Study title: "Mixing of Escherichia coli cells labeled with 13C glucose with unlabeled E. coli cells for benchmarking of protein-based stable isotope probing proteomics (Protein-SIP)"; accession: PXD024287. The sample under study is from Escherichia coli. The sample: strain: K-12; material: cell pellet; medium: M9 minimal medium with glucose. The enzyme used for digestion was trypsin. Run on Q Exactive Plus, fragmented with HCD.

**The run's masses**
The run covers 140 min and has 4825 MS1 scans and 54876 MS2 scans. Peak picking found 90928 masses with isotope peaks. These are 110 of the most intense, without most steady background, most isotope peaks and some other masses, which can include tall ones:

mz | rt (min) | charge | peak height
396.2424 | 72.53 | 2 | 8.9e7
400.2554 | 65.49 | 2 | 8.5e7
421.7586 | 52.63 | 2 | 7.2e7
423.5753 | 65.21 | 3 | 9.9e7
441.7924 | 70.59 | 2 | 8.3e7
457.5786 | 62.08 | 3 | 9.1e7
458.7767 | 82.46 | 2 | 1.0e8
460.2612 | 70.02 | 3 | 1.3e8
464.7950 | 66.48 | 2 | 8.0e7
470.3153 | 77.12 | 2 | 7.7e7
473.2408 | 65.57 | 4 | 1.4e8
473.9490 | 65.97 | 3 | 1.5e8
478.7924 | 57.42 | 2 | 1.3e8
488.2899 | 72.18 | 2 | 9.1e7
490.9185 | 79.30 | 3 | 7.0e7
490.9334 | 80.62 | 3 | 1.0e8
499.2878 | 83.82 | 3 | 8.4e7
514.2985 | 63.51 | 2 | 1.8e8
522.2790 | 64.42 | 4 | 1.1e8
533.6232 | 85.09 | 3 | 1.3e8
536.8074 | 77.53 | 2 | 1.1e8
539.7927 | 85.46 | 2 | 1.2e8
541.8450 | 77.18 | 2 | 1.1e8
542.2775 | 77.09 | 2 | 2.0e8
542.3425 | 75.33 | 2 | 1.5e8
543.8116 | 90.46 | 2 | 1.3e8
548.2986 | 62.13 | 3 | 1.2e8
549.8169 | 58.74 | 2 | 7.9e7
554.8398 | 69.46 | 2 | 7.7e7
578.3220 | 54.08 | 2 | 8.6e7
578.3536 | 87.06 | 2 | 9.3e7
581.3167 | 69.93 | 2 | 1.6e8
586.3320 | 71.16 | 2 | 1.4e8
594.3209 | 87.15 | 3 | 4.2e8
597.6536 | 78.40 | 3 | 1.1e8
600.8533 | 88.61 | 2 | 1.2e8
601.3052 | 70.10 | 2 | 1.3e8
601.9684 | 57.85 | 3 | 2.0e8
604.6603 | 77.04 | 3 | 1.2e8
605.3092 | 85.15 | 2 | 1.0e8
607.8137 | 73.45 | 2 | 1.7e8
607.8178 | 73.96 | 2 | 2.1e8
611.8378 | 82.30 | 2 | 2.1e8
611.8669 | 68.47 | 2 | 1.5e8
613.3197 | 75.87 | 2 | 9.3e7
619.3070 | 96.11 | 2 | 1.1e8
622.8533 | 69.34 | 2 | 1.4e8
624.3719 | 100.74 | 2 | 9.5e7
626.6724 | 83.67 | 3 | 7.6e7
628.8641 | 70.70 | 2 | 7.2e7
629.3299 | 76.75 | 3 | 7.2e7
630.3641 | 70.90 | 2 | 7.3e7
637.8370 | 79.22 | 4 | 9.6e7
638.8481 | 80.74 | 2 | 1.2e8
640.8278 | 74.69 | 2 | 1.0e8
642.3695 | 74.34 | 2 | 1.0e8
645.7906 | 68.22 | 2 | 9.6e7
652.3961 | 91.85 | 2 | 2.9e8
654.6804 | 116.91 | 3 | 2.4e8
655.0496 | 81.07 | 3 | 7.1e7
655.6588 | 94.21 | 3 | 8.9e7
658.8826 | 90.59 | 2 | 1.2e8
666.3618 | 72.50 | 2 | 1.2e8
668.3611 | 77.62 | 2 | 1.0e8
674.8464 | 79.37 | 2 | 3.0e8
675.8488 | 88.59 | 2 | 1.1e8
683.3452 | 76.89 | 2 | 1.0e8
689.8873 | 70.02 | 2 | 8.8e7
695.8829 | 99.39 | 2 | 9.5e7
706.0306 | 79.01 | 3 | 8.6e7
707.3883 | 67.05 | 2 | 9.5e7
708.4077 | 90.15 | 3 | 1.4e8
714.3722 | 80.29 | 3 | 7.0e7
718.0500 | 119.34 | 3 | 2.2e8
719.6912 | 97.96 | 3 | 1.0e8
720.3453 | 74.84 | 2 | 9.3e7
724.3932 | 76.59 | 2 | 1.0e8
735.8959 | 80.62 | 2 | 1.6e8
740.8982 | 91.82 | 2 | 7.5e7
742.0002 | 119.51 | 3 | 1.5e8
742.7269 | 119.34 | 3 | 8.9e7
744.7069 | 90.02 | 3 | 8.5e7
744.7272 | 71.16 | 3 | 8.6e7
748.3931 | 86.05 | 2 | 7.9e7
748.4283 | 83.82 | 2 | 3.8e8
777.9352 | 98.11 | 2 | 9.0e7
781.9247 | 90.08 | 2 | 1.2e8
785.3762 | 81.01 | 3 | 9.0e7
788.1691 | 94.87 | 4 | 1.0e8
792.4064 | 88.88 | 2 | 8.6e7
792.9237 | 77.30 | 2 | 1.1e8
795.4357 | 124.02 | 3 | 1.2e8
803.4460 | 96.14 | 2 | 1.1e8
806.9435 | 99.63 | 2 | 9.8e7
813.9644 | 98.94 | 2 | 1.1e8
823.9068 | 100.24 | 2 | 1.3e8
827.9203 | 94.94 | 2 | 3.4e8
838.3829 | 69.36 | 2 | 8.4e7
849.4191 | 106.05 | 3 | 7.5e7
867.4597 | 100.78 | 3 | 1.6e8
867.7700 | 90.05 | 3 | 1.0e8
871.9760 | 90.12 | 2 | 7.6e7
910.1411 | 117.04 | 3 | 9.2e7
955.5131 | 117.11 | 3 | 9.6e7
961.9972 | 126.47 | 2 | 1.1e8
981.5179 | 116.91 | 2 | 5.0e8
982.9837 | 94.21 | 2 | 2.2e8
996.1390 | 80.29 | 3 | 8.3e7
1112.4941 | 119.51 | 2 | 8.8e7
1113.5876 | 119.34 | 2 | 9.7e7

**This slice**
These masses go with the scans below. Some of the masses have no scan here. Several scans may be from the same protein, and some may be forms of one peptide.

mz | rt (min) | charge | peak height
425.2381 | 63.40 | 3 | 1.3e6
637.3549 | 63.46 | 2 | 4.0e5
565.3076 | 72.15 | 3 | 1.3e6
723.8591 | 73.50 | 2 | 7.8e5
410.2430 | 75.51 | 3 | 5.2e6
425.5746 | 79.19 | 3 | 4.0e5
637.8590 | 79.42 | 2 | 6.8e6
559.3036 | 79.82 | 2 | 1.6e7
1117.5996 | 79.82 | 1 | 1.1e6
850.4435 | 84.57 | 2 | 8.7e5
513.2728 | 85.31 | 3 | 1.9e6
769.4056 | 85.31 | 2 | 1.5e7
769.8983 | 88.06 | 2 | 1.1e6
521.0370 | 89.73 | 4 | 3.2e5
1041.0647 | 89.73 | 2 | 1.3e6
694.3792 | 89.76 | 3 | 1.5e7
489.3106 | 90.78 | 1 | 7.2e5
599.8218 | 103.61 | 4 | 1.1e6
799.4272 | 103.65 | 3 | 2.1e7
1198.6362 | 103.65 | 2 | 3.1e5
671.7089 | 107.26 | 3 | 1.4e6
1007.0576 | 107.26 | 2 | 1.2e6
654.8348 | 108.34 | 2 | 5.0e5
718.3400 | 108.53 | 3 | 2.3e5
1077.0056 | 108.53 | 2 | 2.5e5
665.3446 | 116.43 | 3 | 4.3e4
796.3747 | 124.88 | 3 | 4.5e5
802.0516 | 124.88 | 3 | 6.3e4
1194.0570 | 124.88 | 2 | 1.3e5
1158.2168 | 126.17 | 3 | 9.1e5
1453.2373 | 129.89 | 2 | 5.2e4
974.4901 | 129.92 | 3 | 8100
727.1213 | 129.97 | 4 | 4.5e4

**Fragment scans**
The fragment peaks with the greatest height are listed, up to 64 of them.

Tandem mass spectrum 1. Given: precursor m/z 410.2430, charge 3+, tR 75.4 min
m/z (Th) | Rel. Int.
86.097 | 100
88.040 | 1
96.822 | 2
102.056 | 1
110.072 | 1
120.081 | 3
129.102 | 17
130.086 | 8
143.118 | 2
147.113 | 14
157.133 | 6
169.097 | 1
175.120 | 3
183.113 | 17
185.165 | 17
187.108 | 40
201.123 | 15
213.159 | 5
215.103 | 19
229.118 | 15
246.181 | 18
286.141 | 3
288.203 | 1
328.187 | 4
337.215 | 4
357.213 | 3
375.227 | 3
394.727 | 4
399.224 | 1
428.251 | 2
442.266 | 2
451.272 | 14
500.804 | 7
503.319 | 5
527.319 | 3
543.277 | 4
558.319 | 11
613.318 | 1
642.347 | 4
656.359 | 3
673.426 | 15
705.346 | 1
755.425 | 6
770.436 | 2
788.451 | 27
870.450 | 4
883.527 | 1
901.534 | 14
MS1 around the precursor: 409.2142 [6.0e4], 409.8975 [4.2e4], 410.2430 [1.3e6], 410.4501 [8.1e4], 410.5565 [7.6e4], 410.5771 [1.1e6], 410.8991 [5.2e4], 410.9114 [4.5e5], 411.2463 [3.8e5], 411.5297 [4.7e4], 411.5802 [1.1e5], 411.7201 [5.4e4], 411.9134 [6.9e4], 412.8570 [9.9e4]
Assignment: LDVLDGLKEVK
Assignment confidence: confident, 99%
From: Adenylosuccinate synthetase (purA, P0A7D6)
Explained peaks: imm. L/I 86.10; imm. D 88.04; imm. E 102.06; y1-H2O 129.10; y1-NH3 130.09; y1 147.11; int(VL-CO) 185.17; int(DV-CO) 187.11; a2 201.12; int(VL) 213.16; int(DV) 215.10; b2 229.12; y2 246.18; int(LDG) 286.14; b3 328.19; y6++ 337.22; y3-H2O 357.21; y3 375.23; y7++ 394.73; int(LDGL) 399.22; int(GLKE) 428.25; y8-H2O++ 442.27; y8++ 451.27; y9++ 500.80; y4 503.32; y10++ 558.32; b6 613.32; y6 673.43; y7-H2O 770.44; y7 788.45; y8-H2O 883.53; y8 901.53

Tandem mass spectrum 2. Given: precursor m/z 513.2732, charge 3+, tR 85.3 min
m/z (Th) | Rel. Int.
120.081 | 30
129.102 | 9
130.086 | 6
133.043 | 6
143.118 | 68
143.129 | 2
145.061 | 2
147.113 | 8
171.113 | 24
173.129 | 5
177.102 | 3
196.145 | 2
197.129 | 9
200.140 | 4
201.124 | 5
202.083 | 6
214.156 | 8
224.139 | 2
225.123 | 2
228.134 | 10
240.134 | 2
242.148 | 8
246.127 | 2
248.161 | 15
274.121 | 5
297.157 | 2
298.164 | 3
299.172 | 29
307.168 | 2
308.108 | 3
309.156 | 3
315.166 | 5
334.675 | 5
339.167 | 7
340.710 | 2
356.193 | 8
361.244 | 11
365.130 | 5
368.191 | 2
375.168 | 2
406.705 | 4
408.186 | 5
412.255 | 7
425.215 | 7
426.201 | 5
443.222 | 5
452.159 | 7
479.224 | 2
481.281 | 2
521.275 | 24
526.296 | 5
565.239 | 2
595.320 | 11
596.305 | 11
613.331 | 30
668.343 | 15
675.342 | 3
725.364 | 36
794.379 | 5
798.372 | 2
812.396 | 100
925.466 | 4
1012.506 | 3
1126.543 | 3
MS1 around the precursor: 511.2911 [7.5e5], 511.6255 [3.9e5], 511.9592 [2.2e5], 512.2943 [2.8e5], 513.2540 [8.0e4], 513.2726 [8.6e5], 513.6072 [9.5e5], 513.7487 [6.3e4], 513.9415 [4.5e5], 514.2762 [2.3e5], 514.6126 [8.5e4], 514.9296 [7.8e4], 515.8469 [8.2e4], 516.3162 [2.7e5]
Assignment: AVQLNSLSGFC[+57.0215]LTK
Assignment confidence: confident, 99%
From: Adenylosuccinate synthetase (purA, P0A7D6)
Explained peaks: imm. F 120.08; y1-H2O 129.10; y1-NH3 130.09; imm. C(cam) 133.04; a2 143.12; int(SG) 145.06; y1 147.11; b2 171.11; int(SL-CO) 173.13; int(VQ-CO) 200.14; int(SL) 201.12; int(NS) 202.08; int(QL-CO) 214.16; int(VQ) 228.13; int(QL) 242.15; int(C[+57.0215]L-CO) 246.13; y2 248.16; int(C[+57.0215]L) 274.12; int(LNS-H2O) 297.16; b3 299.17; int(FC[+57.0215]) 308.11; int(LNS) 315.17; y5++ 334.68; int(QLN) 356.19; y3 361.24; int(GFC[+57.0215]) 365.13; int(C[+57.0215]LT) 375.17; y7++ 406.71; b4 412.26; int(QLNS) 443.22; int(SGFC[+57.0215]) 452.16; y4 521.28; b5 526.30; b6-H2O 595.32; b6-NH3 596.31; b6 613.33; y5 668.34; y12-H2O++ 675.34; y6 725.36; y7-H2O 794.38; y7 812.40; y9 1012.51

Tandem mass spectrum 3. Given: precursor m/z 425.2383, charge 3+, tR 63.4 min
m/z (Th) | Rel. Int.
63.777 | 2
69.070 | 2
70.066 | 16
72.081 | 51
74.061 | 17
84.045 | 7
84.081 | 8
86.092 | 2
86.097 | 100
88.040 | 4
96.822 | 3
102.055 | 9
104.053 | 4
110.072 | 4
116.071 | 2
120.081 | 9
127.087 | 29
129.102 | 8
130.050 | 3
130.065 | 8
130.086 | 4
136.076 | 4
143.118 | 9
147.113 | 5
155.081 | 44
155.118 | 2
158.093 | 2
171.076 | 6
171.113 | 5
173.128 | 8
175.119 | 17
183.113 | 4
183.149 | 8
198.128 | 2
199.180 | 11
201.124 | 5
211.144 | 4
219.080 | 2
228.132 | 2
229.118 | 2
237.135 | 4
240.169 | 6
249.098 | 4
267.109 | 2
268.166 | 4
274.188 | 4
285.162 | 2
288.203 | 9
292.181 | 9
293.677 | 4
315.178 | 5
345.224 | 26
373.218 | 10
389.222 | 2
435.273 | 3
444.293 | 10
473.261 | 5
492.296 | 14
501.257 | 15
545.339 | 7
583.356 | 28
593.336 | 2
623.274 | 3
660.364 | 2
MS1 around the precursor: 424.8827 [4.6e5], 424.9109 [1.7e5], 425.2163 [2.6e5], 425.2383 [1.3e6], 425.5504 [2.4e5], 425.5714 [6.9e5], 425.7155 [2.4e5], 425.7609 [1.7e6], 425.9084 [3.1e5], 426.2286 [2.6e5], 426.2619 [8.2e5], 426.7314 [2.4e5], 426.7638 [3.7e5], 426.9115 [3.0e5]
Assignment: RTGWLDTVAVR
Assignment confidence: confident, 99%
From: Adenylosuccinate synthetase (purA, P0A7D6)
Explained peaks: imm. V 72.08; imm. T 74.06; imm. L/I 86.10; imm. D 88.04; b3++ 158.09; y1 175.12; y2 274.19; b3 315.18; y3 345.22; y4 444.29; a4 473.26; b4 501.26; y5 545.34; y6 660.36

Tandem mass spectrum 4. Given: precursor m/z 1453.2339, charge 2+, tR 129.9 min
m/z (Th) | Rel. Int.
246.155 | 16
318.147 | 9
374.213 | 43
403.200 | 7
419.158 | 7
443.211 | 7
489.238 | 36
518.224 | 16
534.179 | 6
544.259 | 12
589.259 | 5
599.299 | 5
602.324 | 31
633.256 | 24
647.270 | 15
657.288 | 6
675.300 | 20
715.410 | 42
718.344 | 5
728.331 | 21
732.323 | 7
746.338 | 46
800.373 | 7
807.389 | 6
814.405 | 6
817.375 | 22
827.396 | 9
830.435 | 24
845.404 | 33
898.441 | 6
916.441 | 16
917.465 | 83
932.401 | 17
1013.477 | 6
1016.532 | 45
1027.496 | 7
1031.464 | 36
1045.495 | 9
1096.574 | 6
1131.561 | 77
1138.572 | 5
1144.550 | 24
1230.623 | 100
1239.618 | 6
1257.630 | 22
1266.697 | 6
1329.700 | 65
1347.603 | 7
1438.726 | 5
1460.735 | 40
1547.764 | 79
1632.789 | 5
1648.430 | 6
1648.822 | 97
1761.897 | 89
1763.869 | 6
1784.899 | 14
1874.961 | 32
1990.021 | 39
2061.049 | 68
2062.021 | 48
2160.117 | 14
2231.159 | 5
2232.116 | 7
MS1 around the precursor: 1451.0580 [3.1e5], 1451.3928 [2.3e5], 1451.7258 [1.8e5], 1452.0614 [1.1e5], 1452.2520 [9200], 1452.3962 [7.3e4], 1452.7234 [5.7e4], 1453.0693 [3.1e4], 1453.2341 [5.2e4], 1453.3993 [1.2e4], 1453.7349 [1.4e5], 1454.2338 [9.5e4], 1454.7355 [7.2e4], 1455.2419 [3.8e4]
Assignment: VLDDTMAVADILTSMVVDVSDLLDQAR
Assignment confidence: confident, 99%
From: Adenylosuccinate synthetase (purA, P0A7D6)
Explained peaks: y2 246.16; int(SMV) 318.15; y3 374.21; int(TMAV) 403.20; int(DTMA) 419.16; b4 443.21; y4 489.24; b5 544.26; y5 602.32; b6-H2O 657.29; b6 675.30; y6 715.41; a7 718.34; b7-H2O 728.33; b7 746.34; b8-H2O 827.40; y7 830.44; b8 845.40; b9-H2O 898.44; b9 916.44; y8 917.47; y9 1016.53; b10 1031.46; y10 1131.56; b11 1144.55; y11 1230.62; b12-H2O 1239.62; b12 1257.63; y12 1329.70; y13 1460.74; y14 1547.76; y15 1648.82; y16 1761.90; y17 1874.96; y18 1990.02; y19 2061.05; y20 2160.12; y21 2231.16

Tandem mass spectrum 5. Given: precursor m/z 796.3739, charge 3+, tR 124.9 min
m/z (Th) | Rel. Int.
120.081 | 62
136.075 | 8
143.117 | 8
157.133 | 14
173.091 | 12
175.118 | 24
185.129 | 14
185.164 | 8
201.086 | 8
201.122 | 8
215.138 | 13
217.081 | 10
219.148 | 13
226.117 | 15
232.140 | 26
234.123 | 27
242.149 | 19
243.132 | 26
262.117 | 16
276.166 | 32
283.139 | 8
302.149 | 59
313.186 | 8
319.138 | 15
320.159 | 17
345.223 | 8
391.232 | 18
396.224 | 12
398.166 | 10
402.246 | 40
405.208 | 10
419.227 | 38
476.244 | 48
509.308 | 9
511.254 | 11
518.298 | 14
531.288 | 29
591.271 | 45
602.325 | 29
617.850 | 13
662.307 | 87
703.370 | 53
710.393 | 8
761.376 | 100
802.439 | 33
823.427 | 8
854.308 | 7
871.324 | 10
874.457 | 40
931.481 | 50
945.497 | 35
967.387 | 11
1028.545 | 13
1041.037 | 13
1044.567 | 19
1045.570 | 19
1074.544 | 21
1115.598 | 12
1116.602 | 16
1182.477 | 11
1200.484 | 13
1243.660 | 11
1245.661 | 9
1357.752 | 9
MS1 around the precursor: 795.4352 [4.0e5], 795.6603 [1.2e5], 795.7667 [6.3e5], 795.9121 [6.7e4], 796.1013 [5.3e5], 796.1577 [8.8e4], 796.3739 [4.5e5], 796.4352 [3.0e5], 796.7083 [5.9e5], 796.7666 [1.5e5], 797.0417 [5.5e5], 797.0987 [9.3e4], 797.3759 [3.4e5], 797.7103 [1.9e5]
Assignment: NFGYEEMLSELEAIVADAETR
Assignment confidence: confident, 99%
From: Uncharacterized protein YhaL (yhaL, P42625)
Explained peaks: imm. F 120.08; imm. Y 136.08; int(AI-CO) 157.13; y1 175.12; int(AI) 185.13; int(EA) 201.09; int(LS) 201.12; int(EL-CO) 215.14; int(SE) 217.08; a2 234.12; int(EL) 243.13; b2 262.12; y2 276.17; b3 319.14; y3 405.21; y4 476.24; y5 591.27; y6 662.31; y7 761.38; b7 871.32; y8 874.46; y9 945.50; b8-NH3 967.39; y10 1074.54; b10-H2O 1182.48; b10 1200.48
Probably mixed in: ATFVVDPQGIIQAIEVTAEGIGR (3+), giving b2 173.09; y2 232.14; b3 320.16; y3 345.22; y4 402.25; b4 419.23; b5 518.30; y5 531.29; y6 602.33; y7 703.37; y8 802.44; y9 931.48; y10 1044.57; y11 1115.60; y12 1243.66

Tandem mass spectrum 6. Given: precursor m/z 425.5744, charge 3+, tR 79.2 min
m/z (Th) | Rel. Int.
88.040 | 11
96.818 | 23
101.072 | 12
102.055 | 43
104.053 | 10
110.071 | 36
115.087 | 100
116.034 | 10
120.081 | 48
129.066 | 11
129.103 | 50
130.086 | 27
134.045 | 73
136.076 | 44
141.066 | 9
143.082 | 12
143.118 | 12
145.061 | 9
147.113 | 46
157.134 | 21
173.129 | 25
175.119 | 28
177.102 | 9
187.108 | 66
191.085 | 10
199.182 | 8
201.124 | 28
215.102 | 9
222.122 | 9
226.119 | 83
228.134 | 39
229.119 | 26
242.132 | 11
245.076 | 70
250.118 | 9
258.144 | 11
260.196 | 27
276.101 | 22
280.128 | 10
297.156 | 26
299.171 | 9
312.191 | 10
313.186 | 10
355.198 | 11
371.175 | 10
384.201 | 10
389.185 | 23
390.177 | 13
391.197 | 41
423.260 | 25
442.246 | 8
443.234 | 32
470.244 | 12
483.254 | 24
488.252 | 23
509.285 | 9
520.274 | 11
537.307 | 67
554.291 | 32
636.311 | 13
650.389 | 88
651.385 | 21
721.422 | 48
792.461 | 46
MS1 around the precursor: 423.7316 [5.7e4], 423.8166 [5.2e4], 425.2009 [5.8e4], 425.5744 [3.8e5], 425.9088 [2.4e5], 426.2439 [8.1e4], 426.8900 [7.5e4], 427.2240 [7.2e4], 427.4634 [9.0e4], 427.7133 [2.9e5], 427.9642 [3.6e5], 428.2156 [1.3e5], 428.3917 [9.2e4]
Assignment: SGLPQAALNYIK
Assignment confidence: confident, 99%
From: Adenylosuccinate synthetase (purA, P0A7D6)
Explained peaks: imm. Q 101.07; y1-H2O 129.10; y1-NH3 130.09; imm. Y 136.08; b2 145.06; y1 147.11; b3 258.14; y2 260.20; int(PQA) 297.16; int(ALN) 299.17; b4 355.20; int(LNY) 391.20; y3 423.26; b5 483.25; y9++ 509.29; y4-NH3 520.27; y4 537.31; b6 554.29; y5 650.39; y6 721.42; y7 792.46

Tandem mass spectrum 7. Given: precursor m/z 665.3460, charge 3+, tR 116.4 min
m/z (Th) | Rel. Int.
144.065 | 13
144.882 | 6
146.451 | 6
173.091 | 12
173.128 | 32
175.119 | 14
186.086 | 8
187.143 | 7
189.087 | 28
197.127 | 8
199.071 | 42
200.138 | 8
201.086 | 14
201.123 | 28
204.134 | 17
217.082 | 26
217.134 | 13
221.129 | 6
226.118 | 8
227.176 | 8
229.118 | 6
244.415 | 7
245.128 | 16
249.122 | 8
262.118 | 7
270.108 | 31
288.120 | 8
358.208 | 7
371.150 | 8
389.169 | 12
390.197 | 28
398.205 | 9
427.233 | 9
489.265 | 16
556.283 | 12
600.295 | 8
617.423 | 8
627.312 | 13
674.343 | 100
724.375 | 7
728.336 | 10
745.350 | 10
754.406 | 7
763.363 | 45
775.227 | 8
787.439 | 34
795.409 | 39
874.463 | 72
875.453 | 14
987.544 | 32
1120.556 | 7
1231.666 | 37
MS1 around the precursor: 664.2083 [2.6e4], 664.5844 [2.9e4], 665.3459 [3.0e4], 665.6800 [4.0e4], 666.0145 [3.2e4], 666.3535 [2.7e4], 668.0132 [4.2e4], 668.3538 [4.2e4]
Assignment: DTATFNLPFISLGQVGEGK
Assignment confidence: confident, 99%
From: Putative lipoprotein AcfD homolog (yghJ, P0CK95)
Explained peaks: int(TA) 173.09; int(IS-CO) 173.13; int(GQ) 186.09; a2 189.09; b2-H2O 199.07; int(IS) 201.12; y2 204.13; b2 217.08; int(PF-CO) 217.13; int(TF-CO) 221.13; int(PF) 245.13; int(TF) 249.12; int(FN) 262.12; b3-H2O 270.11; b3 288.12; b4-H2O 371.15; b4 389.17; y4 390.20; y5 489.27; y6-NH3 600.30; y7 674.34; b7-H2O 745.35; b7 763.36; y8 787.44; y9 874.46; y10 987.54; b10 1120.56; y12 1231.67

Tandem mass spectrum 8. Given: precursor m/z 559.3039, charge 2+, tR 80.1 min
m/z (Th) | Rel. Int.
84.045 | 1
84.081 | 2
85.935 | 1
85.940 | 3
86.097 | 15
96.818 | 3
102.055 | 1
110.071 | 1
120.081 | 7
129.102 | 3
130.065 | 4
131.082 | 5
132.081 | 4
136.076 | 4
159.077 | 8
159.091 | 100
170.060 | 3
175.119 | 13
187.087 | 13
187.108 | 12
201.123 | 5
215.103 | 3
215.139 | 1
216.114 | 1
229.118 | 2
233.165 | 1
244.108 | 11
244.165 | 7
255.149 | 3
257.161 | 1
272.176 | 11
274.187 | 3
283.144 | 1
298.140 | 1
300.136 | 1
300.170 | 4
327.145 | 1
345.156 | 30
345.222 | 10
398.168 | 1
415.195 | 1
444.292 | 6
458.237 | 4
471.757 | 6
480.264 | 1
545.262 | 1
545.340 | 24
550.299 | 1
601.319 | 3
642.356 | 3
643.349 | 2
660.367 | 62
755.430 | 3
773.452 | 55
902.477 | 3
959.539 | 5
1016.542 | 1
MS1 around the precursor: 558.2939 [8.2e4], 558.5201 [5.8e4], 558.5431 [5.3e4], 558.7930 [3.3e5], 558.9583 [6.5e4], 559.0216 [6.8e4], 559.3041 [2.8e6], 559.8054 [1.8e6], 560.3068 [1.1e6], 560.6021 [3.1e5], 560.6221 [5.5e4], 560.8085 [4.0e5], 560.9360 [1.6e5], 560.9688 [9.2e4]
Compared with scan 3, the neutral mass is about 156.10 Da lighter. The peaks in common include scan 3's y1, y2, y3, y4, y5 and y6. Moved by the same mass: that scan's b3 to 159.08 (b2 here), b4 to 345.16 (b3 here).
Assignment: TGWLDTVAVR
Assignment confidence: confident, 99%
From: Adenylosuccinate synthetase (purA, P0A7D6)
Explained peaks: imm. L/I 86.10; a2 131.08; b2 159.08; imm. W 159.09; y1 175.12; int(TV) 201.12; int(GW-CO) 216.11; int(LD) 229.12; int(GW) 244.11; y2-NH3 257.16; int(WL-CO) 272.18; y2 274.19; int(WL) 300.17; b3-H2O 327.15; b3 345.16; y3 345.22; int(WLD) 415.20; y4 444.29; b4 458.24; y8-NH3++ 471.76; y8++ 480.26; y5 545.34; parent-H2O++ 550.30; y6-H2O 642.36; y6 660.37; y7 773.45; y8 959.54; y9 1016.54

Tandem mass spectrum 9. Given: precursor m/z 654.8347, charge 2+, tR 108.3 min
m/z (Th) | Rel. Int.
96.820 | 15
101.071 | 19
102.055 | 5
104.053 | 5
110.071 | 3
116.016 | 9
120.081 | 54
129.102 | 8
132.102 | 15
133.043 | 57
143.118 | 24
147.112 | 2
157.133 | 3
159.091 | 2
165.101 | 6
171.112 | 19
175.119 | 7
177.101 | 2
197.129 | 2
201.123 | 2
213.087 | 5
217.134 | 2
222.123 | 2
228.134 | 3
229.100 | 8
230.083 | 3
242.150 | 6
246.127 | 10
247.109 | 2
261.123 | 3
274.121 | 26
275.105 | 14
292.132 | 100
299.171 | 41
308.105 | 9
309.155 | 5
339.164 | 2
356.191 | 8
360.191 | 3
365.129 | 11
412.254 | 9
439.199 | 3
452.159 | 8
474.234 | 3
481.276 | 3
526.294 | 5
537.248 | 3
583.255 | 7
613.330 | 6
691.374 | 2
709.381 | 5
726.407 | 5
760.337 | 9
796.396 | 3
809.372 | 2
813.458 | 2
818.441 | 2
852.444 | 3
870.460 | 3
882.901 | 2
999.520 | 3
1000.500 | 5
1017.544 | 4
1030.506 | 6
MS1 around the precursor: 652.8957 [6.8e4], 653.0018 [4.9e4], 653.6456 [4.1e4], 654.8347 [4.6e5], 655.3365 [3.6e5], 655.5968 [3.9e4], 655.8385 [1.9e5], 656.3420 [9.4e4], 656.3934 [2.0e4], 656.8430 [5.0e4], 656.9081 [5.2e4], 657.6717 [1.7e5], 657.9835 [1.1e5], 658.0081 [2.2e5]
Relative to scan 2, this peptide measures about 229.14 Da lighter. Shared peaks include scan 2's b2, b3, b4, b5 and b6. Moved by the same mass: scan 2's y3 to 132.10 (y1 here), y4 to 292.13 (y2 here), y5 to 439.20 (y3 here), y7 to 583.26 (y5 here).
Assignment: AVQLNSLSGFC[+57.0215]L
Assignment confidence: confident, 99%
From: Adenylosuccinate synthetase (purA, P0A7D6)
Explained peaks: imm. Q 101.07; imm. F 120.08; y1 132.10; imm. C(cam) 133.04; a2 143.12; b2 171.11; int(SL) 201.12; int(VQ) 228.13; int(QL) 242.15; y2-H2O 274.12; y2 292.13; b3 299.17; int(FC[+57.0215]) 308.11; int(QLN) 356.19; int(GFC[+57.0215]) 365.13; b4 412.25; y3 439.20; int(SGFC[+57.0215]) 452.16; b5 526.29; y5 583.26; b6 613.33; b7-NH3 709.38; b7 726.41; b8 813.46; b9-H2O 852.44; b9 870.46; b10-H2O 999.52; b10-NH3 1000.50; b10 1017.54

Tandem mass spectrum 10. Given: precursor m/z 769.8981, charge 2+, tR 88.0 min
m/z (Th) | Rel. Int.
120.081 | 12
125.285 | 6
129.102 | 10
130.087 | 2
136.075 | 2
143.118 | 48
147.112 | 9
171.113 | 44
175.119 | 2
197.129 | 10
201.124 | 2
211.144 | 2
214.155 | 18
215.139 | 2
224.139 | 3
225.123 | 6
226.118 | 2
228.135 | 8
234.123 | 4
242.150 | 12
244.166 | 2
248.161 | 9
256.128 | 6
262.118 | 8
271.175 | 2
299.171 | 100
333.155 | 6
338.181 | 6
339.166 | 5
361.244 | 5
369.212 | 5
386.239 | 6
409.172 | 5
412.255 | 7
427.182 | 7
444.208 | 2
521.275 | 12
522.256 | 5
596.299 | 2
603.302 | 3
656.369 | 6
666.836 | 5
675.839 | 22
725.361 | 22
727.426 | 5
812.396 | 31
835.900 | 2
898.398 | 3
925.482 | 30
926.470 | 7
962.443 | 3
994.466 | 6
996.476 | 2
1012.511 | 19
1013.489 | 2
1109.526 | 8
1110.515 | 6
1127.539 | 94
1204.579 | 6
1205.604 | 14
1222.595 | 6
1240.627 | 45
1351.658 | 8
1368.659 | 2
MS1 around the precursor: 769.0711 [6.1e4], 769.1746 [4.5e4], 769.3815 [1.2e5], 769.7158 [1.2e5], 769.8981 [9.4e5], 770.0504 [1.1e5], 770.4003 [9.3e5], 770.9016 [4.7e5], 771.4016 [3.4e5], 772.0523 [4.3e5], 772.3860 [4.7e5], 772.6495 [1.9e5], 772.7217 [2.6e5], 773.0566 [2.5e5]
Against scan 2, the neutral mass is about 0.98 Da heavier. The peaks in common include scan 2's b4, y1, y2, y3, y4, y6, y7 and y9.
Assignment: AVQLN[+0.9840]SLSGFC[+57.0215]LTK
Assignment confidence: confident, 99%
From: Adenylosuccinate synthetase (purA, P0A7D6)
Explained peaks: imm. F 120.08; y1-H2O 129.10; y1-NH3 130.09; a2 143.12; y1 147.11; b2 171.11; int(LT-H2O) 197.13; int(SL) 201.12; int(QL-CO) 214.16; int(LT) 215.14; int(VQ) 228.14; int(QL) 242.15; y2 248.16; a3 271.18; b3 299.17; y3 361.24; b4 412.26; int(QLN[+0.9840]S) 444.21; y4 521.28; b6-H2O 596.30; y12-H2O++ 675.84; y6 725.36; y7 812.40; y8 925.48; y9 1012.51; y10-H2O 1109.53; y10-NH3 1110.52; y10 1127.54; y11 1240.63; y12-NH3 1351.66

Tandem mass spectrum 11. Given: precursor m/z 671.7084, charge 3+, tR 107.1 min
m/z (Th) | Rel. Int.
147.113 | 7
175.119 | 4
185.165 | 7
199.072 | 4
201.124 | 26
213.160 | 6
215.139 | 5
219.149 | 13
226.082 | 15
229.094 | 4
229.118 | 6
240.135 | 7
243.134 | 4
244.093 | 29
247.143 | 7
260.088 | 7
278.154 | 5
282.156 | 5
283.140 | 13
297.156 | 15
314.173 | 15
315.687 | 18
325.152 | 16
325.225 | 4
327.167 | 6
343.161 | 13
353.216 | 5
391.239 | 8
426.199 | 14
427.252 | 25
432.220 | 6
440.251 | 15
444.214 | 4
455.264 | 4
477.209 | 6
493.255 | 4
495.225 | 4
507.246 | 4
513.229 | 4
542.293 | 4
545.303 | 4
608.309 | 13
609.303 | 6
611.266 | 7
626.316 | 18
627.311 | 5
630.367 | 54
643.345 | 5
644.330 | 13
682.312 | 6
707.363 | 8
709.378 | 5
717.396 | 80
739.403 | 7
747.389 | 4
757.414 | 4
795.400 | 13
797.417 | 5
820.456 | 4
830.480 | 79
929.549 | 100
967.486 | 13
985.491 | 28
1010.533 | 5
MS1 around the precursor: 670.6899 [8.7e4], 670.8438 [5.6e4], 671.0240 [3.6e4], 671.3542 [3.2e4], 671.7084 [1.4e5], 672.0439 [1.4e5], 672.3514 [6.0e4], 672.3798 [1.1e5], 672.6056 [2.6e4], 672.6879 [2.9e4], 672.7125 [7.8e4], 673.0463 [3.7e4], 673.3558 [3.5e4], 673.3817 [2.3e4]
Assignment: ENVTSIIGNGVVLSPAALMK
Assignment confidence: confident, 99%
From: Adenylosuccinate synthetase (purA, P0A7D6)
Explained peaks: y1 147.11; int(VL-CO) 185.17; int(VT) 201.12; int(VL) 213.16; b2-H2O 226.08; int(GNG) 229.09; int(PAA) 240.14; b2 244.09; y2 278.15; y6++ 315.69; b3-H2O 325.15; int(SPAA) 327.17; b3 343.16; int(PAAL) 353.22; y3 391.24; b4-H2O 426.20; b4 444.21; b5-H2O 513.23; b6-H2O 626.32; y6 630.37; b6 644.33; y7 717.40; b7-H2O 739.40; b7 757.41; y8 830.48; y9 929.55; b10-H2O 967.49; b10 985.49

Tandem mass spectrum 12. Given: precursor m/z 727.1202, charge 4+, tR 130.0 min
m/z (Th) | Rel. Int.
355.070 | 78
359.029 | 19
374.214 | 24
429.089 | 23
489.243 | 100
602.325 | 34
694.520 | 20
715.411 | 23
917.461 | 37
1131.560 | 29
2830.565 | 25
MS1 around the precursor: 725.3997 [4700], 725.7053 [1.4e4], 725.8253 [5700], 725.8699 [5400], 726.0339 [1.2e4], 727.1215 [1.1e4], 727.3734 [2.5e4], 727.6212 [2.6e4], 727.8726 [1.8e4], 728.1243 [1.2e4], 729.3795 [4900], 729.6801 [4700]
The same neutral mass as scan 4, at another charge and at about the same time. Shared peaks include that scan's y3, y4, y5, y6, y8 and y10.
Assignment: VLDDTMAVADILTSMVVDVSDLLDQAR
Assignment confidence: possible, 60%
Close rivals: something else - possible, 40%
From: Adenylosuccinate synthetase (purA, P0A7D6), if the peptide is right
Explained peaks: y3 374.21; y4 489.24; y5 602.33; y6 715.41; y8 917.46; y10 1131.56

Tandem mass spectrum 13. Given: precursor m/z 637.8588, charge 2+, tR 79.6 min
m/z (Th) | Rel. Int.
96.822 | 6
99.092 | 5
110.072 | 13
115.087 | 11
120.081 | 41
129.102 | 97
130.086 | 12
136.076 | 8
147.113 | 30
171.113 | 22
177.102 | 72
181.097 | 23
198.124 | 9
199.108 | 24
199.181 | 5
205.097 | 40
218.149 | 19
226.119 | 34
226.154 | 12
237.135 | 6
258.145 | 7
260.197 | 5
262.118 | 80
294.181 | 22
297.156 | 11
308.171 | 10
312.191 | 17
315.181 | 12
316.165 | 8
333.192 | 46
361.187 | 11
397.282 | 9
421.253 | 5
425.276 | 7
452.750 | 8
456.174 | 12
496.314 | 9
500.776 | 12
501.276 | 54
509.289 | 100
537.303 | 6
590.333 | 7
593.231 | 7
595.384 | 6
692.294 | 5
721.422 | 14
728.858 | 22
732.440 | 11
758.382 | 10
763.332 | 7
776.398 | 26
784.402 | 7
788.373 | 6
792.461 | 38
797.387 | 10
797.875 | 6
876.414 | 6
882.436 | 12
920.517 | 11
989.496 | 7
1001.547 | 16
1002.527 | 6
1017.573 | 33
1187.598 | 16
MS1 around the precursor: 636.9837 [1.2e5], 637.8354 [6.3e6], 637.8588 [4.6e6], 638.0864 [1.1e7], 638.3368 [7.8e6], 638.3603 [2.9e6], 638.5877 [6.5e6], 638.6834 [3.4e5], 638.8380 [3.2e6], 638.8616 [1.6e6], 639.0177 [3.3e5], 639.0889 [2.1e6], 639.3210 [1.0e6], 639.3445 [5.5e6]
Same neutral mass as scan 6, at another charge and at about the same time. Recurring here: that scan's b3, y1, y2, y4, y6, y7 and y9++.
Assignment: SGLPQAALNYIK
Assignment confidence: confident, 99%
From: Adenylosuccinate synthetase (purA, P0A7D6)
Explained peaks: y1-H2O 129.10; y1-NH3 130.09; imm. Y 136.08; y1 147.11; b3 258.15; y2 260.20; int(PQA) 297.16; y9-NH3++ 500.78; y9++ 509.29; y4 537.30; y6 721.42; y7 792.46; y8 920.52; y9 1017.57
Probably mixed in: GFGVPTLIAVHPENDPKGEGMAIAK (4+), giving b2 205.10; y2 218.15; b3 262.12; b4 361.19; y6 590.33; y8 776.40; y10 1001.55

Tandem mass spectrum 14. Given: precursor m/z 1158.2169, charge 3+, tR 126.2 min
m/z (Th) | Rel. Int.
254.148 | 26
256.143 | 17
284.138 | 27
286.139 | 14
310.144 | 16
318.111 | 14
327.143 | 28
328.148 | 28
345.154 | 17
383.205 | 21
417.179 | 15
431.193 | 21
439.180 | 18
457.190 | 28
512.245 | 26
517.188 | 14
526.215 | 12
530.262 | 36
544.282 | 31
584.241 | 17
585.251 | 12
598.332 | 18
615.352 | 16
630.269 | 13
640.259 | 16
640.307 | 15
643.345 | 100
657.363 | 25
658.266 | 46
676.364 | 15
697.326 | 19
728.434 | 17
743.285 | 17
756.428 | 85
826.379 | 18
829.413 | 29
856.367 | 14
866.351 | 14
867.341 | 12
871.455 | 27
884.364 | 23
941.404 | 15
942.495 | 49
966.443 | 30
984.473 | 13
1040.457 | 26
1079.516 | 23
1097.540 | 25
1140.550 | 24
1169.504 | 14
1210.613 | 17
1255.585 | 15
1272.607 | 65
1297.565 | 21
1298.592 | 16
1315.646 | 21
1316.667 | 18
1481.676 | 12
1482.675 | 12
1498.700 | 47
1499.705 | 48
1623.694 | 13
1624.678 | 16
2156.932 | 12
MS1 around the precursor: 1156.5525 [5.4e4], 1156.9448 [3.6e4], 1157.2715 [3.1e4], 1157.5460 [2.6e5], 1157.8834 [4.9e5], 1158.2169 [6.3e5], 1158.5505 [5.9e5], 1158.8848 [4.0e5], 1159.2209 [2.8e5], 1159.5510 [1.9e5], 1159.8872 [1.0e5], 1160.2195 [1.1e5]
Assignment: VGEMLLIDASENPEPETESNPWVEQWGTLLS at M+2
Assignment confidence: probable, 90%
From: Uncharacterized protein YqcA (yqcA, P65368)
Explained peaks: b3 286.14; int(GEM) 318.11; int(WGT-H2O) 327.14; int(PET) 328.15; int(WGT) 345.15; int(PWV) 383.21; b4 417.18; int(GEML) 431.19; int(EPET) 457.19; int(PWVE) 512.25; b5 530.26; a6 615.35; int(PWVEQ) 640.31; b6 643.35; int(PETESN) 658.27; y6 676.36; a7 728.43; b7 756.43; int(PWVEQW) 826.38; b8 871.46; b9 942.50; b11-H2O 1140.55; b12-NH3 1255.59; b12 1272.61; b14-NH3 1481.68; b14-NH3 M+1 1482.68; b14 1498.70; y13-NH3 1499.71

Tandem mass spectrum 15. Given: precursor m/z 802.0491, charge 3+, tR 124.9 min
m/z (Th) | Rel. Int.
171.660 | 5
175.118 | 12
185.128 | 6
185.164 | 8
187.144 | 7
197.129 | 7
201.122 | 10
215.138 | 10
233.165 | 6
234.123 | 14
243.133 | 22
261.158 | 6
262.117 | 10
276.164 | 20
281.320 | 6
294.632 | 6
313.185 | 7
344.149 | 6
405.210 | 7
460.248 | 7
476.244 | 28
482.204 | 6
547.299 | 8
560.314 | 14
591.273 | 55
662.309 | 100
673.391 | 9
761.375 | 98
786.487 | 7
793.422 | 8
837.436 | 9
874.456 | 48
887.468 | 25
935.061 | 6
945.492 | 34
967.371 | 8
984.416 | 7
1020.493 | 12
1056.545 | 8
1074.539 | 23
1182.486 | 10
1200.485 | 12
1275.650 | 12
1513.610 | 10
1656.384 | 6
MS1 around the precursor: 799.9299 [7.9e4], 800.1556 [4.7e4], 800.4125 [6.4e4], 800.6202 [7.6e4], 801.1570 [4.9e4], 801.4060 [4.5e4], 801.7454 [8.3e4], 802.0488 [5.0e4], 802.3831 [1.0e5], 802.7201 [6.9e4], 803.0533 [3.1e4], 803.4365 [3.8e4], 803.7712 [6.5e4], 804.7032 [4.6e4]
Assignment: NFGYEEM[+15.9949]LSELEAIVADAETR at M+1
Assignment confidence: probable, 90%
From: Uncharacterized protein YhaL (yhaL, P42625)
Explained peaks: y1 175.12; int(AI) 185.13; int(LS) 201.12; int(EL-CO) 215.14; a2 234.12; int(EL) 243.13; b2 262.12; y2 276.16; y3 405.21; y4 476.24; b4 482.20; y5 591.27; y6 662.31; y7 761.38; y8 874.46; y9 945.49; y10-H2O 1056.55; y10 1074.54

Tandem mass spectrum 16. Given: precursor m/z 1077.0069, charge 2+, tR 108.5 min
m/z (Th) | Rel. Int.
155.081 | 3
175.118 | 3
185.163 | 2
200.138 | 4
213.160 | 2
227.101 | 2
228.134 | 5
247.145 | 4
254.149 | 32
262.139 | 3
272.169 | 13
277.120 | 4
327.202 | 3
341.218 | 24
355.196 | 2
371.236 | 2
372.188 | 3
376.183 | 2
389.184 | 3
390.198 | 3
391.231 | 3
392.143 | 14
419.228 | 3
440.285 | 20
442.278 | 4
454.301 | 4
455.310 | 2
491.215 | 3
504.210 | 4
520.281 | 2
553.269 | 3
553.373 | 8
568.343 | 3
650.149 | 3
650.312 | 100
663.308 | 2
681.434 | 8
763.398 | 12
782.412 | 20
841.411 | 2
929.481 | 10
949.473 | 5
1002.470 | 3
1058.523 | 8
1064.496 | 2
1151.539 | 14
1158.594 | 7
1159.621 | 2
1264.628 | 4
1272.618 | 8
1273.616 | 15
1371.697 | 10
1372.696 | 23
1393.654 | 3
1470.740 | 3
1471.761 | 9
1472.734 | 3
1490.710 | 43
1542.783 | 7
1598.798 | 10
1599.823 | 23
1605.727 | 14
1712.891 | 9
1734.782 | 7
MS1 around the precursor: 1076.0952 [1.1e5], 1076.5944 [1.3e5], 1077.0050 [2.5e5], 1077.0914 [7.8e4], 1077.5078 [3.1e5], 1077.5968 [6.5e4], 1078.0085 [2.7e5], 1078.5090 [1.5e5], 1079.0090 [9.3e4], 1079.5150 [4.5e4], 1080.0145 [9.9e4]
Assignment: ATVFEDPELSDWLPYQDK
Assignment confidence: confident, 99%
From: Uncharacterized protein YqcA (yqcA, P65368)
Explained peaks: b2-H2O 155.08; int(PE) 227.10; int(VF) 247.15; b3-H2O 254.15; y2 262.14; int(FE) 277.12; y3-H2O 372.19; int(VFE) 376.18; int(PYQ) 389.18; y3 390.20; a4 391.23; int(FED) 392.14; b4 419.23; int(VFED) 491.22; int(PYQD) 504.21; y4 553.27; y5 650.31; b6 663.31; y6 763.40; y7 949.47; b9 1002.47; y8 1064.50; y9 1151.54; y10 1264.63; y11 1393.65; y12 1490.71; y13 1605.73; y14 1734.78
Probably mixed in: IVQVIGAVVDVEFPQDAVPR (2+), giving y1 175.12; b2 213.16; y2 272.17; b3 341.22; y3 371.24; b4 440.29; y4 442.28; b5 553.37; y7 782.41; y8 929.48; y9 1058.52; y11 1272.62

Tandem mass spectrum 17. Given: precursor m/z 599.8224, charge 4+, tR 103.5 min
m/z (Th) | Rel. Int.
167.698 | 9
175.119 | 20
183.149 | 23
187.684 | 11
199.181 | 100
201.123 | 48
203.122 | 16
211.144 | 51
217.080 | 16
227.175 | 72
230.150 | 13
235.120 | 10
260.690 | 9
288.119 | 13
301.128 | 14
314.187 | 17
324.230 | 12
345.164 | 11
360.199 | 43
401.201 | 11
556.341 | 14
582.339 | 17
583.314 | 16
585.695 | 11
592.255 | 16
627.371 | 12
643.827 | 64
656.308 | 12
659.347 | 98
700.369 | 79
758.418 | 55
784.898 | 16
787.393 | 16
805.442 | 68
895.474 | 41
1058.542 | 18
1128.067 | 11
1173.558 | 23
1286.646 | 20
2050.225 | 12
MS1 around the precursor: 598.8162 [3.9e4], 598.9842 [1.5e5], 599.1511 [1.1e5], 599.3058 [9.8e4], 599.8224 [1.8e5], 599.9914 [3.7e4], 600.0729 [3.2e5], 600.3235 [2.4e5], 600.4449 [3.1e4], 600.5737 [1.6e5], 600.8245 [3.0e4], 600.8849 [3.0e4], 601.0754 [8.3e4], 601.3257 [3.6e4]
Assignment: LLLSEAC[+57.0215]PLILDYHVALDNAR
Assignment confidence: confident, 99%
From: Adenylosuccinate synthetase (purA, P0A7D6)
Explained peaks: y1 175.12; int(PL-CO) 183.15; a2 199.18; int(LS) 201.12; int(PL) 211.14; int(SE) 217.08; b2 227.18; int(SEA) 288.12; int(YH) 301.13; int(PLI) 324.23; y3 360.20; int(LSEA) 401.20; b6 627.37; y11++ 643.83; y6 659.35; y12++ 700.37; y7 758.42; y14++ 805.44; y8 895.47; y9 1058.54; y10 1173.56; y11 1286.65

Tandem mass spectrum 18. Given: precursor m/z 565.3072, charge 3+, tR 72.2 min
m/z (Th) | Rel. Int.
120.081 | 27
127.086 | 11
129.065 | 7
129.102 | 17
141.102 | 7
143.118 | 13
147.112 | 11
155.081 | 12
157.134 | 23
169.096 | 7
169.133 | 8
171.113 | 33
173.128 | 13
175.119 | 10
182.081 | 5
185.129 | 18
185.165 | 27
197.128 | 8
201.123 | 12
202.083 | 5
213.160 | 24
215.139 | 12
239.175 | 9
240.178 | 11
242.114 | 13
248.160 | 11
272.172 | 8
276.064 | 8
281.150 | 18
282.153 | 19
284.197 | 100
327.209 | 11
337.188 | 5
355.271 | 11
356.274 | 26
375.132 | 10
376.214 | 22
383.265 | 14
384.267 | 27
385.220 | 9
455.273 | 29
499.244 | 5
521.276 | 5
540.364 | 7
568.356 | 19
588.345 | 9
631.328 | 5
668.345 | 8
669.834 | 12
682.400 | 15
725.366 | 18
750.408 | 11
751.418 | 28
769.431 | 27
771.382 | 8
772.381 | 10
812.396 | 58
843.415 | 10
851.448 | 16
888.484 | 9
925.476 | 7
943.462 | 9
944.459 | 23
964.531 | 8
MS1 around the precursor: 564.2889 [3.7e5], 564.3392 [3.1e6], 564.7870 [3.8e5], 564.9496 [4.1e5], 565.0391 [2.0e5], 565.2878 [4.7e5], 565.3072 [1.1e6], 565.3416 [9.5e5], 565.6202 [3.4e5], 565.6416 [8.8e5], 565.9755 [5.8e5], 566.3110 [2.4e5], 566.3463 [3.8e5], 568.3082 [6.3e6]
Compared with scan 2, the neutral mass is about 156.10 Da heavier. The peaks in common include scan 2's y1, y2, y4, y5, y6 and y7. Moved by the same mass: scan 2's b3 to 455.27 (b4 here), b4 to 568.36 (b5 here), b5 to 682.40 (b6 here), b6 to 769.43 (b7 here).
Assignment: RAVQLNSLSGFC[+57.0215]LTK
Assignment confidence: confident, 99%
From: Adenylosuccinate synthetase (purA, P0A7D6)
Explained peaks: imm. F 120.08; y1-H2O 129.10; y1 147.11; y2 248.16; b7-H2O++ 376.21; b7++ 385.22; b4 455.27; y4 521.28; a5 540.36; b5 568.36; y5 668.35; b6 682.40; y6 725.37; b7-H2O 751.42; b7 769.43; y7 812.40; y8 925.48

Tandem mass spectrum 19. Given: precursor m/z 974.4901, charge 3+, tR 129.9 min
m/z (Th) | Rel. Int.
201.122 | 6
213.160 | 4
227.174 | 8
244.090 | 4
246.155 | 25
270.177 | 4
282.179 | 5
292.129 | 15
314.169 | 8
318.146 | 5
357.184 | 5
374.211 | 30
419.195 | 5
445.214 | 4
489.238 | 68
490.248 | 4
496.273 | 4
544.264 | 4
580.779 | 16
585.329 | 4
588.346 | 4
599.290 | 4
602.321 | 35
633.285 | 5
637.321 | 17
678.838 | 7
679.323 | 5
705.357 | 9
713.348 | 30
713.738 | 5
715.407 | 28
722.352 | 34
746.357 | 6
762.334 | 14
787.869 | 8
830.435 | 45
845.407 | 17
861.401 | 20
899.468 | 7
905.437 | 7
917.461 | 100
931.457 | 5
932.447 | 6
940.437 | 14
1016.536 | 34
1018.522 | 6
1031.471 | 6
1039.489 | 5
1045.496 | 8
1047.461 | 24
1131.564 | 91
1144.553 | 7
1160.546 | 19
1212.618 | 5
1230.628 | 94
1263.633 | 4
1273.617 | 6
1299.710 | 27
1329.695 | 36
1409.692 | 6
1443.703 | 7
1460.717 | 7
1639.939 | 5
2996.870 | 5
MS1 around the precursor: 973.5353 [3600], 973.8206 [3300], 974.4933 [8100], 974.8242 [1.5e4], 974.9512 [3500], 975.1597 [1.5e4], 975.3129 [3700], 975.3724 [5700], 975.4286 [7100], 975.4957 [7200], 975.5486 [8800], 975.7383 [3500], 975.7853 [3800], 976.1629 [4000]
Relative to scan 4, the neutral mass is about 16.00 Da heavier. Shared peaks include that scan's y6, y7, y8, y9, y10, y11, y12 and y13. Moved by the same mass: scan 4's b7 to 762.33, b8 to 861.40, b9 to 932.45, b10 to 1047.46, b11 to 1160.55.
Assignment: VLDDTM[+15.9949]AVADILTSMVVDVSDLLDQAR
Assignment confidence: confident, 99%
From: Adenylosuccinate synthetase (purA, P0A7D6)
Explained peaks: b2 213.16; int(IL) 227.17; int(DQ) 244.09; y2 246.16; int(VVD) 314.17; int(M[+15.9949]AV) 318.15; y3-NH3 357.18; y3 374.21; int(TM[+15.9949]AV) 419.20; y4 489.24; b5 544.26; y5 602.32; y6 715.41; y13-NH3++ 722.35; b7 762.33; y7 830.44; b8 861.40; y8-H2O 899.47; y8 917.46; b9 932.45; y9 1016.54; b10 1047.46; y10 1131.56; b11 1160.55; y11-H2O 1212.62; y11 1230.63; b12 1273.62; y12 1329.70; b14-H2O 1443.70; y13 1460.72

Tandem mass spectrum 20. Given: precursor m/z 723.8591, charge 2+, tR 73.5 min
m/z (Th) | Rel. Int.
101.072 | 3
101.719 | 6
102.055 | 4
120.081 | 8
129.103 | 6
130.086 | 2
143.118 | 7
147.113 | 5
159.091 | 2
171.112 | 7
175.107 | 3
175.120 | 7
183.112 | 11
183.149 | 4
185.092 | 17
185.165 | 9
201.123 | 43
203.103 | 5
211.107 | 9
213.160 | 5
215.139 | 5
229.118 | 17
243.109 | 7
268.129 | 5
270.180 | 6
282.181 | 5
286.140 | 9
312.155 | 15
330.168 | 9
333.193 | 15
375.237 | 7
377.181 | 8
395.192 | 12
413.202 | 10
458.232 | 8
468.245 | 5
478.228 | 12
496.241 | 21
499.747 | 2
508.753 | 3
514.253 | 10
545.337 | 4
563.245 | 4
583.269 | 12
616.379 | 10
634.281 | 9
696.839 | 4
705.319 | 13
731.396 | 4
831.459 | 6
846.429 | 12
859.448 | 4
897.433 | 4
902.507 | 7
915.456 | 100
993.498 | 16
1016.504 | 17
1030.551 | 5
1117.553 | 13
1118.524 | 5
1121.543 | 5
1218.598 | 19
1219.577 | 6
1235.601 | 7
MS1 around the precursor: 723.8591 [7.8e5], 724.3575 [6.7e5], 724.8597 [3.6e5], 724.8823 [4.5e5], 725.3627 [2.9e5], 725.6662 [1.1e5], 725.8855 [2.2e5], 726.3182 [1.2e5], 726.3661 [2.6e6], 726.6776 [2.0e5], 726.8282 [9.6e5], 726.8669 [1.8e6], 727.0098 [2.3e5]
Assignment: EVTTTPLAADDWK
Assignment confidence: confident, 99%
From: Adenylosuccinate synthetase (purA, P0A7D6)
Explained peaks: a1 102.06; y1-H2O 129.10; y1-NH3 130.09; y1 147.11; imm. W 159.09; int(TT-CO) 175.11; int(TT-H2O) 185.09; a2 201.12; int(TT) 203.10; b2-H2O 211.11; b2 229.12; int(PLA) 282.18; b3-H2O 312.16; b3 330.17; y2 333.19; b4-H2O 413.20; y8++ 458.23; int(PLAAD) 468.25; y9-H2O++ 499.75; y9++ 508.75; b5-H2O 514.25; y4 563.25; int(PLAADD) 583.27; y5 634.28; y6 705.32; y8 915.46; y9 1016.50; y10 1117.55; y11 1218.60

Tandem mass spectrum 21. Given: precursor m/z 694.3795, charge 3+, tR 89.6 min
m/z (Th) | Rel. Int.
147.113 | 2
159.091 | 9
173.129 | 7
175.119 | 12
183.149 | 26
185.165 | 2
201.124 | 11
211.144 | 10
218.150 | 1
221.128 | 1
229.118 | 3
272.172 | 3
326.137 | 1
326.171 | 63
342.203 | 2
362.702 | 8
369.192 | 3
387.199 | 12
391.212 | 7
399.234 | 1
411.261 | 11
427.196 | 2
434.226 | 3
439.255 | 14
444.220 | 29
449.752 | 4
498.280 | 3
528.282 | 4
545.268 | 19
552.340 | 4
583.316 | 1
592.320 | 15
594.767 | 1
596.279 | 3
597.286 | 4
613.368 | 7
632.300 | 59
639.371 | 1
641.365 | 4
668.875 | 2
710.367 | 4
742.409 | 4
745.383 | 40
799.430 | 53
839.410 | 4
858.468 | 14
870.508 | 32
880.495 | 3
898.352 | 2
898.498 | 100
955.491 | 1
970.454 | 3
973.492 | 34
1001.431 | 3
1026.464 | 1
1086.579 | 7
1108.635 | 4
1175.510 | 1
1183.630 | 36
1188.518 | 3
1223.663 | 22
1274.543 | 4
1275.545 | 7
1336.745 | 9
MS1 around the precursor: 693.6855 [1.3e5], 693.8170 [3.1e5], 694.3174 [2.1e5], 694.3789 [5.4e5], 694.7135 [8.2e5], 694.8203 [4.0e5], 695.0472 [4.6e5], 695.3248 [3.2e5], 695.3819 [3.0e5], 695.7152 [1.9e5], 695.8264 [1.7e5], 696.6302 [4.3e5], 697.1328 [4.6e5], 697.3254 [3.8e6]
Assignment: RIEELTGVPIDIISTGPDR
Assignment confidence: confident, 99%
From: Adenylosuccinate synthetase (purA, P0A7D6)
Explained peaks: int(IS-CO) 173.13; y1 175.12; int(PI-CO) 183.15; int(IS) 201.12; int(PI) 211.14; int(ID) 229.12; int(PID) 326.17; int(IDI) 342.20; b6-H2O++ 362.70; y3-H2O 369.19; y3 387.20; b7-H2O++ 391.21; b3 399.23; y4-NH3 427.20; int(PIDI) 439.26; y4 444.22; b8++ 449.75; b9++ 498.28; b4 528.28; y5 545.27; int(PIDII) 552.34; y11-H2O++ 583.32; y11++ 592.32; a5 613.37; y6 632.30; int(PIDIIS) 639.37; b5 641.37; b12++ 668.88; b6 742.41; y7 745.38; b7 799.43; y8 858.47; a8 870.51; b8-H2O 880.50; b8 898.50; y9-H2O 955.49; y9 973.49; y10 1086.58; b10 1108.64; y11 1183.63; b11 1223.66; b12 1336.75

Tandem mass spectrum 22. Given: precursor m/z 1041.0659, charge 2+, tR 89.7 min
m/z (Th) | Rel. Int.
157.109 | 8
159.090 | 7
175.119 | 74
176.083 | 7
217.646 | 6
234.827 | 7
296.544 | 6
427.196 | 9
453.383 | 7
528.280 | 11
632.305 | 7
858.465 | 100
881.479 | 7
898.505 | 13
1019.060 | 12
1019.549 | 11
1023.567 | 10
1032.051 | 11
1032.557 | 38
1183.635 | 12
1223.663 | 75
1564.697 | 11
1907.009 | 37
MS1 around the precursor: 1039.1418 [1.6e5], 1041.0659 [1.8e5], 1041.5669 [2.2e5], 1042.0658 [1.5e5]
Same neutral mass as scan 21, at another charge and at about the same time. The peaks in common include that scan's b4, b8, b11, y1, y6, y8 and y11.
Assignment: RIEELTGVPIDIISTGPDR
Assignment confidence: probable, 90%
From: Adenylosuccinate synthetase (purA, P0A7D6)
Explained peaks: y1-H2O 157.11; y1 175.12; y4-NH3 427.20; b4 528.28; y6 632.31; y8 858.47; b8-NH3 881.48; b8 898.51; parent-H2O++ 1032.05; parent-NH3++ 1032.56; y11 1183.64; b11 1223.66; b18 1907.01

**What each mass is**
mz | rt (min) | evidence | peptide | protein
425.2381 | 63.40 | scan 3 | RTGWLDTVAVR | purA
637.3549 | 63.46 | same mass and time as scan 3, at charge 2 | RTGWLDTVAVR | purA
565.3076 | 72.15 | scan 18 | RAVQLNSLSGFC[+57.0215]LTK | purA
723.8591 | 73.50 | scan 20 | EVTTTPLAADDWK | purA
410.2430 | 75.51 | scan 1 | LDVLDGLKEVK | purA
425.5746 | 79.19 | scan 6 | SGLPQAALNYIK | purA
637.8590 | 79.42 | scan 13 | SGLPQAALNYIK | purA
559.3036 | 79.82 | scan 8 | TGWLDTVAVR | purA
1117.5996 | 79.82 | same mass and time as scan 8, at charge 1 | TGWLDTVAVR | purA
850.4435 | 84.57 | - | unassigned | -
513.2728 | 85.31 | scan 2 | AVQLNSLSGFC[+57.0215]LTK | purA
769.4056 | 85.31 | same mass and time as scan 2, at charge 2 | AVQLNSLSGFC[+57.0215]LTK | purA
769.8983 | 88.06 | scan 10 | AVQLN[+0.9840]SLSGFC[+57.0215]LTK | purA
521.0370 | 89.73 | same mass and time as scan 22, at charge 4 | RIEELTGVPIDIISTGPDR | purA
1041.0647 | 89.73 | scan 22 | RIEELTGVPIDIISTGPDR | purA
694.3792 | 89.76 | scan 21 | RIEELTGVPIDIISTGPDR | purA
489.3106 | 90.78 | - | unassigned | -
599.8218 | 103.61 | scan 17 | LLLSEAC[+57.0215]PLILDYHVALDNAR | purA
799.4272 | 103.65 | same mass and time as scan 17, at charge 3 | LLLSEAC[+57.0215]PLILDYHVALDNAR | purA
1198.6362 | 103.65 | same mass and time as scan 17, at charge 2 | LLLSEAC[+57.0215]PLILDYHVALDNAR | purA
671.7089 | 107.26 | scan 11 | ENVTSIIGNGVVLSPAALMK | purA
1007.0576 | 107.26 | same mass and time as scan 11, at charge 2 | ENVTSIIGNGVVLSPAALMK | purA
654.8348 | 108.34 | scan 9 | AVQLNSLSGFC[+57.0215]L | purA
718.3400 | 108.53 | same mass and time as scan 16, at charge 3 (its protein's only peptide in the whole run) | ATVFEDPELSDWLPYQDK | yqcA (rests on one peptide)
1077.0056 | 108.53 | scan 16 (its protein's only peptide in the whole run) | ATVFEDPELSDWLPYQDK | yqcA (rests on one peptide)
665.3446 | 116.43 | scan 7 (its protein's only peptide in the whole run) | DTATFNLPFISLGQVGEGK | yghJ (rests on one peptide)
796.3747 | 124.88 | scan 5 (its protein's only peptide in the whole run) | NFGYEEMLSELEAIVADAETR | yhaL (rests on one peptide)
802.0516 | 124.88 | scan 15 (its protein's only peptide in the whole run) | NFGYEEM[+15.9949]LSELEAIVADAETR at M+1 | yhaL (rests on one peptide)
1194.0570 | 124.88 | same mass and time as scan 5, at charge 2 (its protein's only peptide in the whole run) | NFGYEEMLSELEAIVADAETR | yhaL (rests on one peptide)
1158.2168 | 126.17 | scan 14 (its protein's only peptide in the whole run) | VGEMLLIDASENPEPETESNPWVEQWGTLLS at M+2 | yqcA (rests on one peptide)
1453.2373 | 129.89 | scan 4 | VLDDTMAVADILTSMVVDVSDLLDQAR | purA
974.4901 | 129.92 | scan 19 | VLDDTM[+15.9949]AVADILTSMVVDVSDLLDQAR | purA
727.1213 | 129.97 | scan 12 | VLDDTMAVADILTSMVVDVSDLLDQAR (uncertain) | purA, if the peptide is right

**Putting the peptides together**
- Scans 1, 2, 3, 4, 6, 8, 9, 10, 11, 13, 17, 18, 19, 20, 21 and 22: 12 peptides of Adenylosuccinate synthetase (purA, P0A7D6). These scans cover residues 63-82, 98-118, 187-213, 307-343, 355-367 and 390-420 of its 432 residues. Scan 12 may belong here too.
- Scans 14 and 16: 2 peptides of Uncharacterized protein YqcA (yqcA, P65368). These scans cover residues 33-50 and 119-149 of its 149 residues.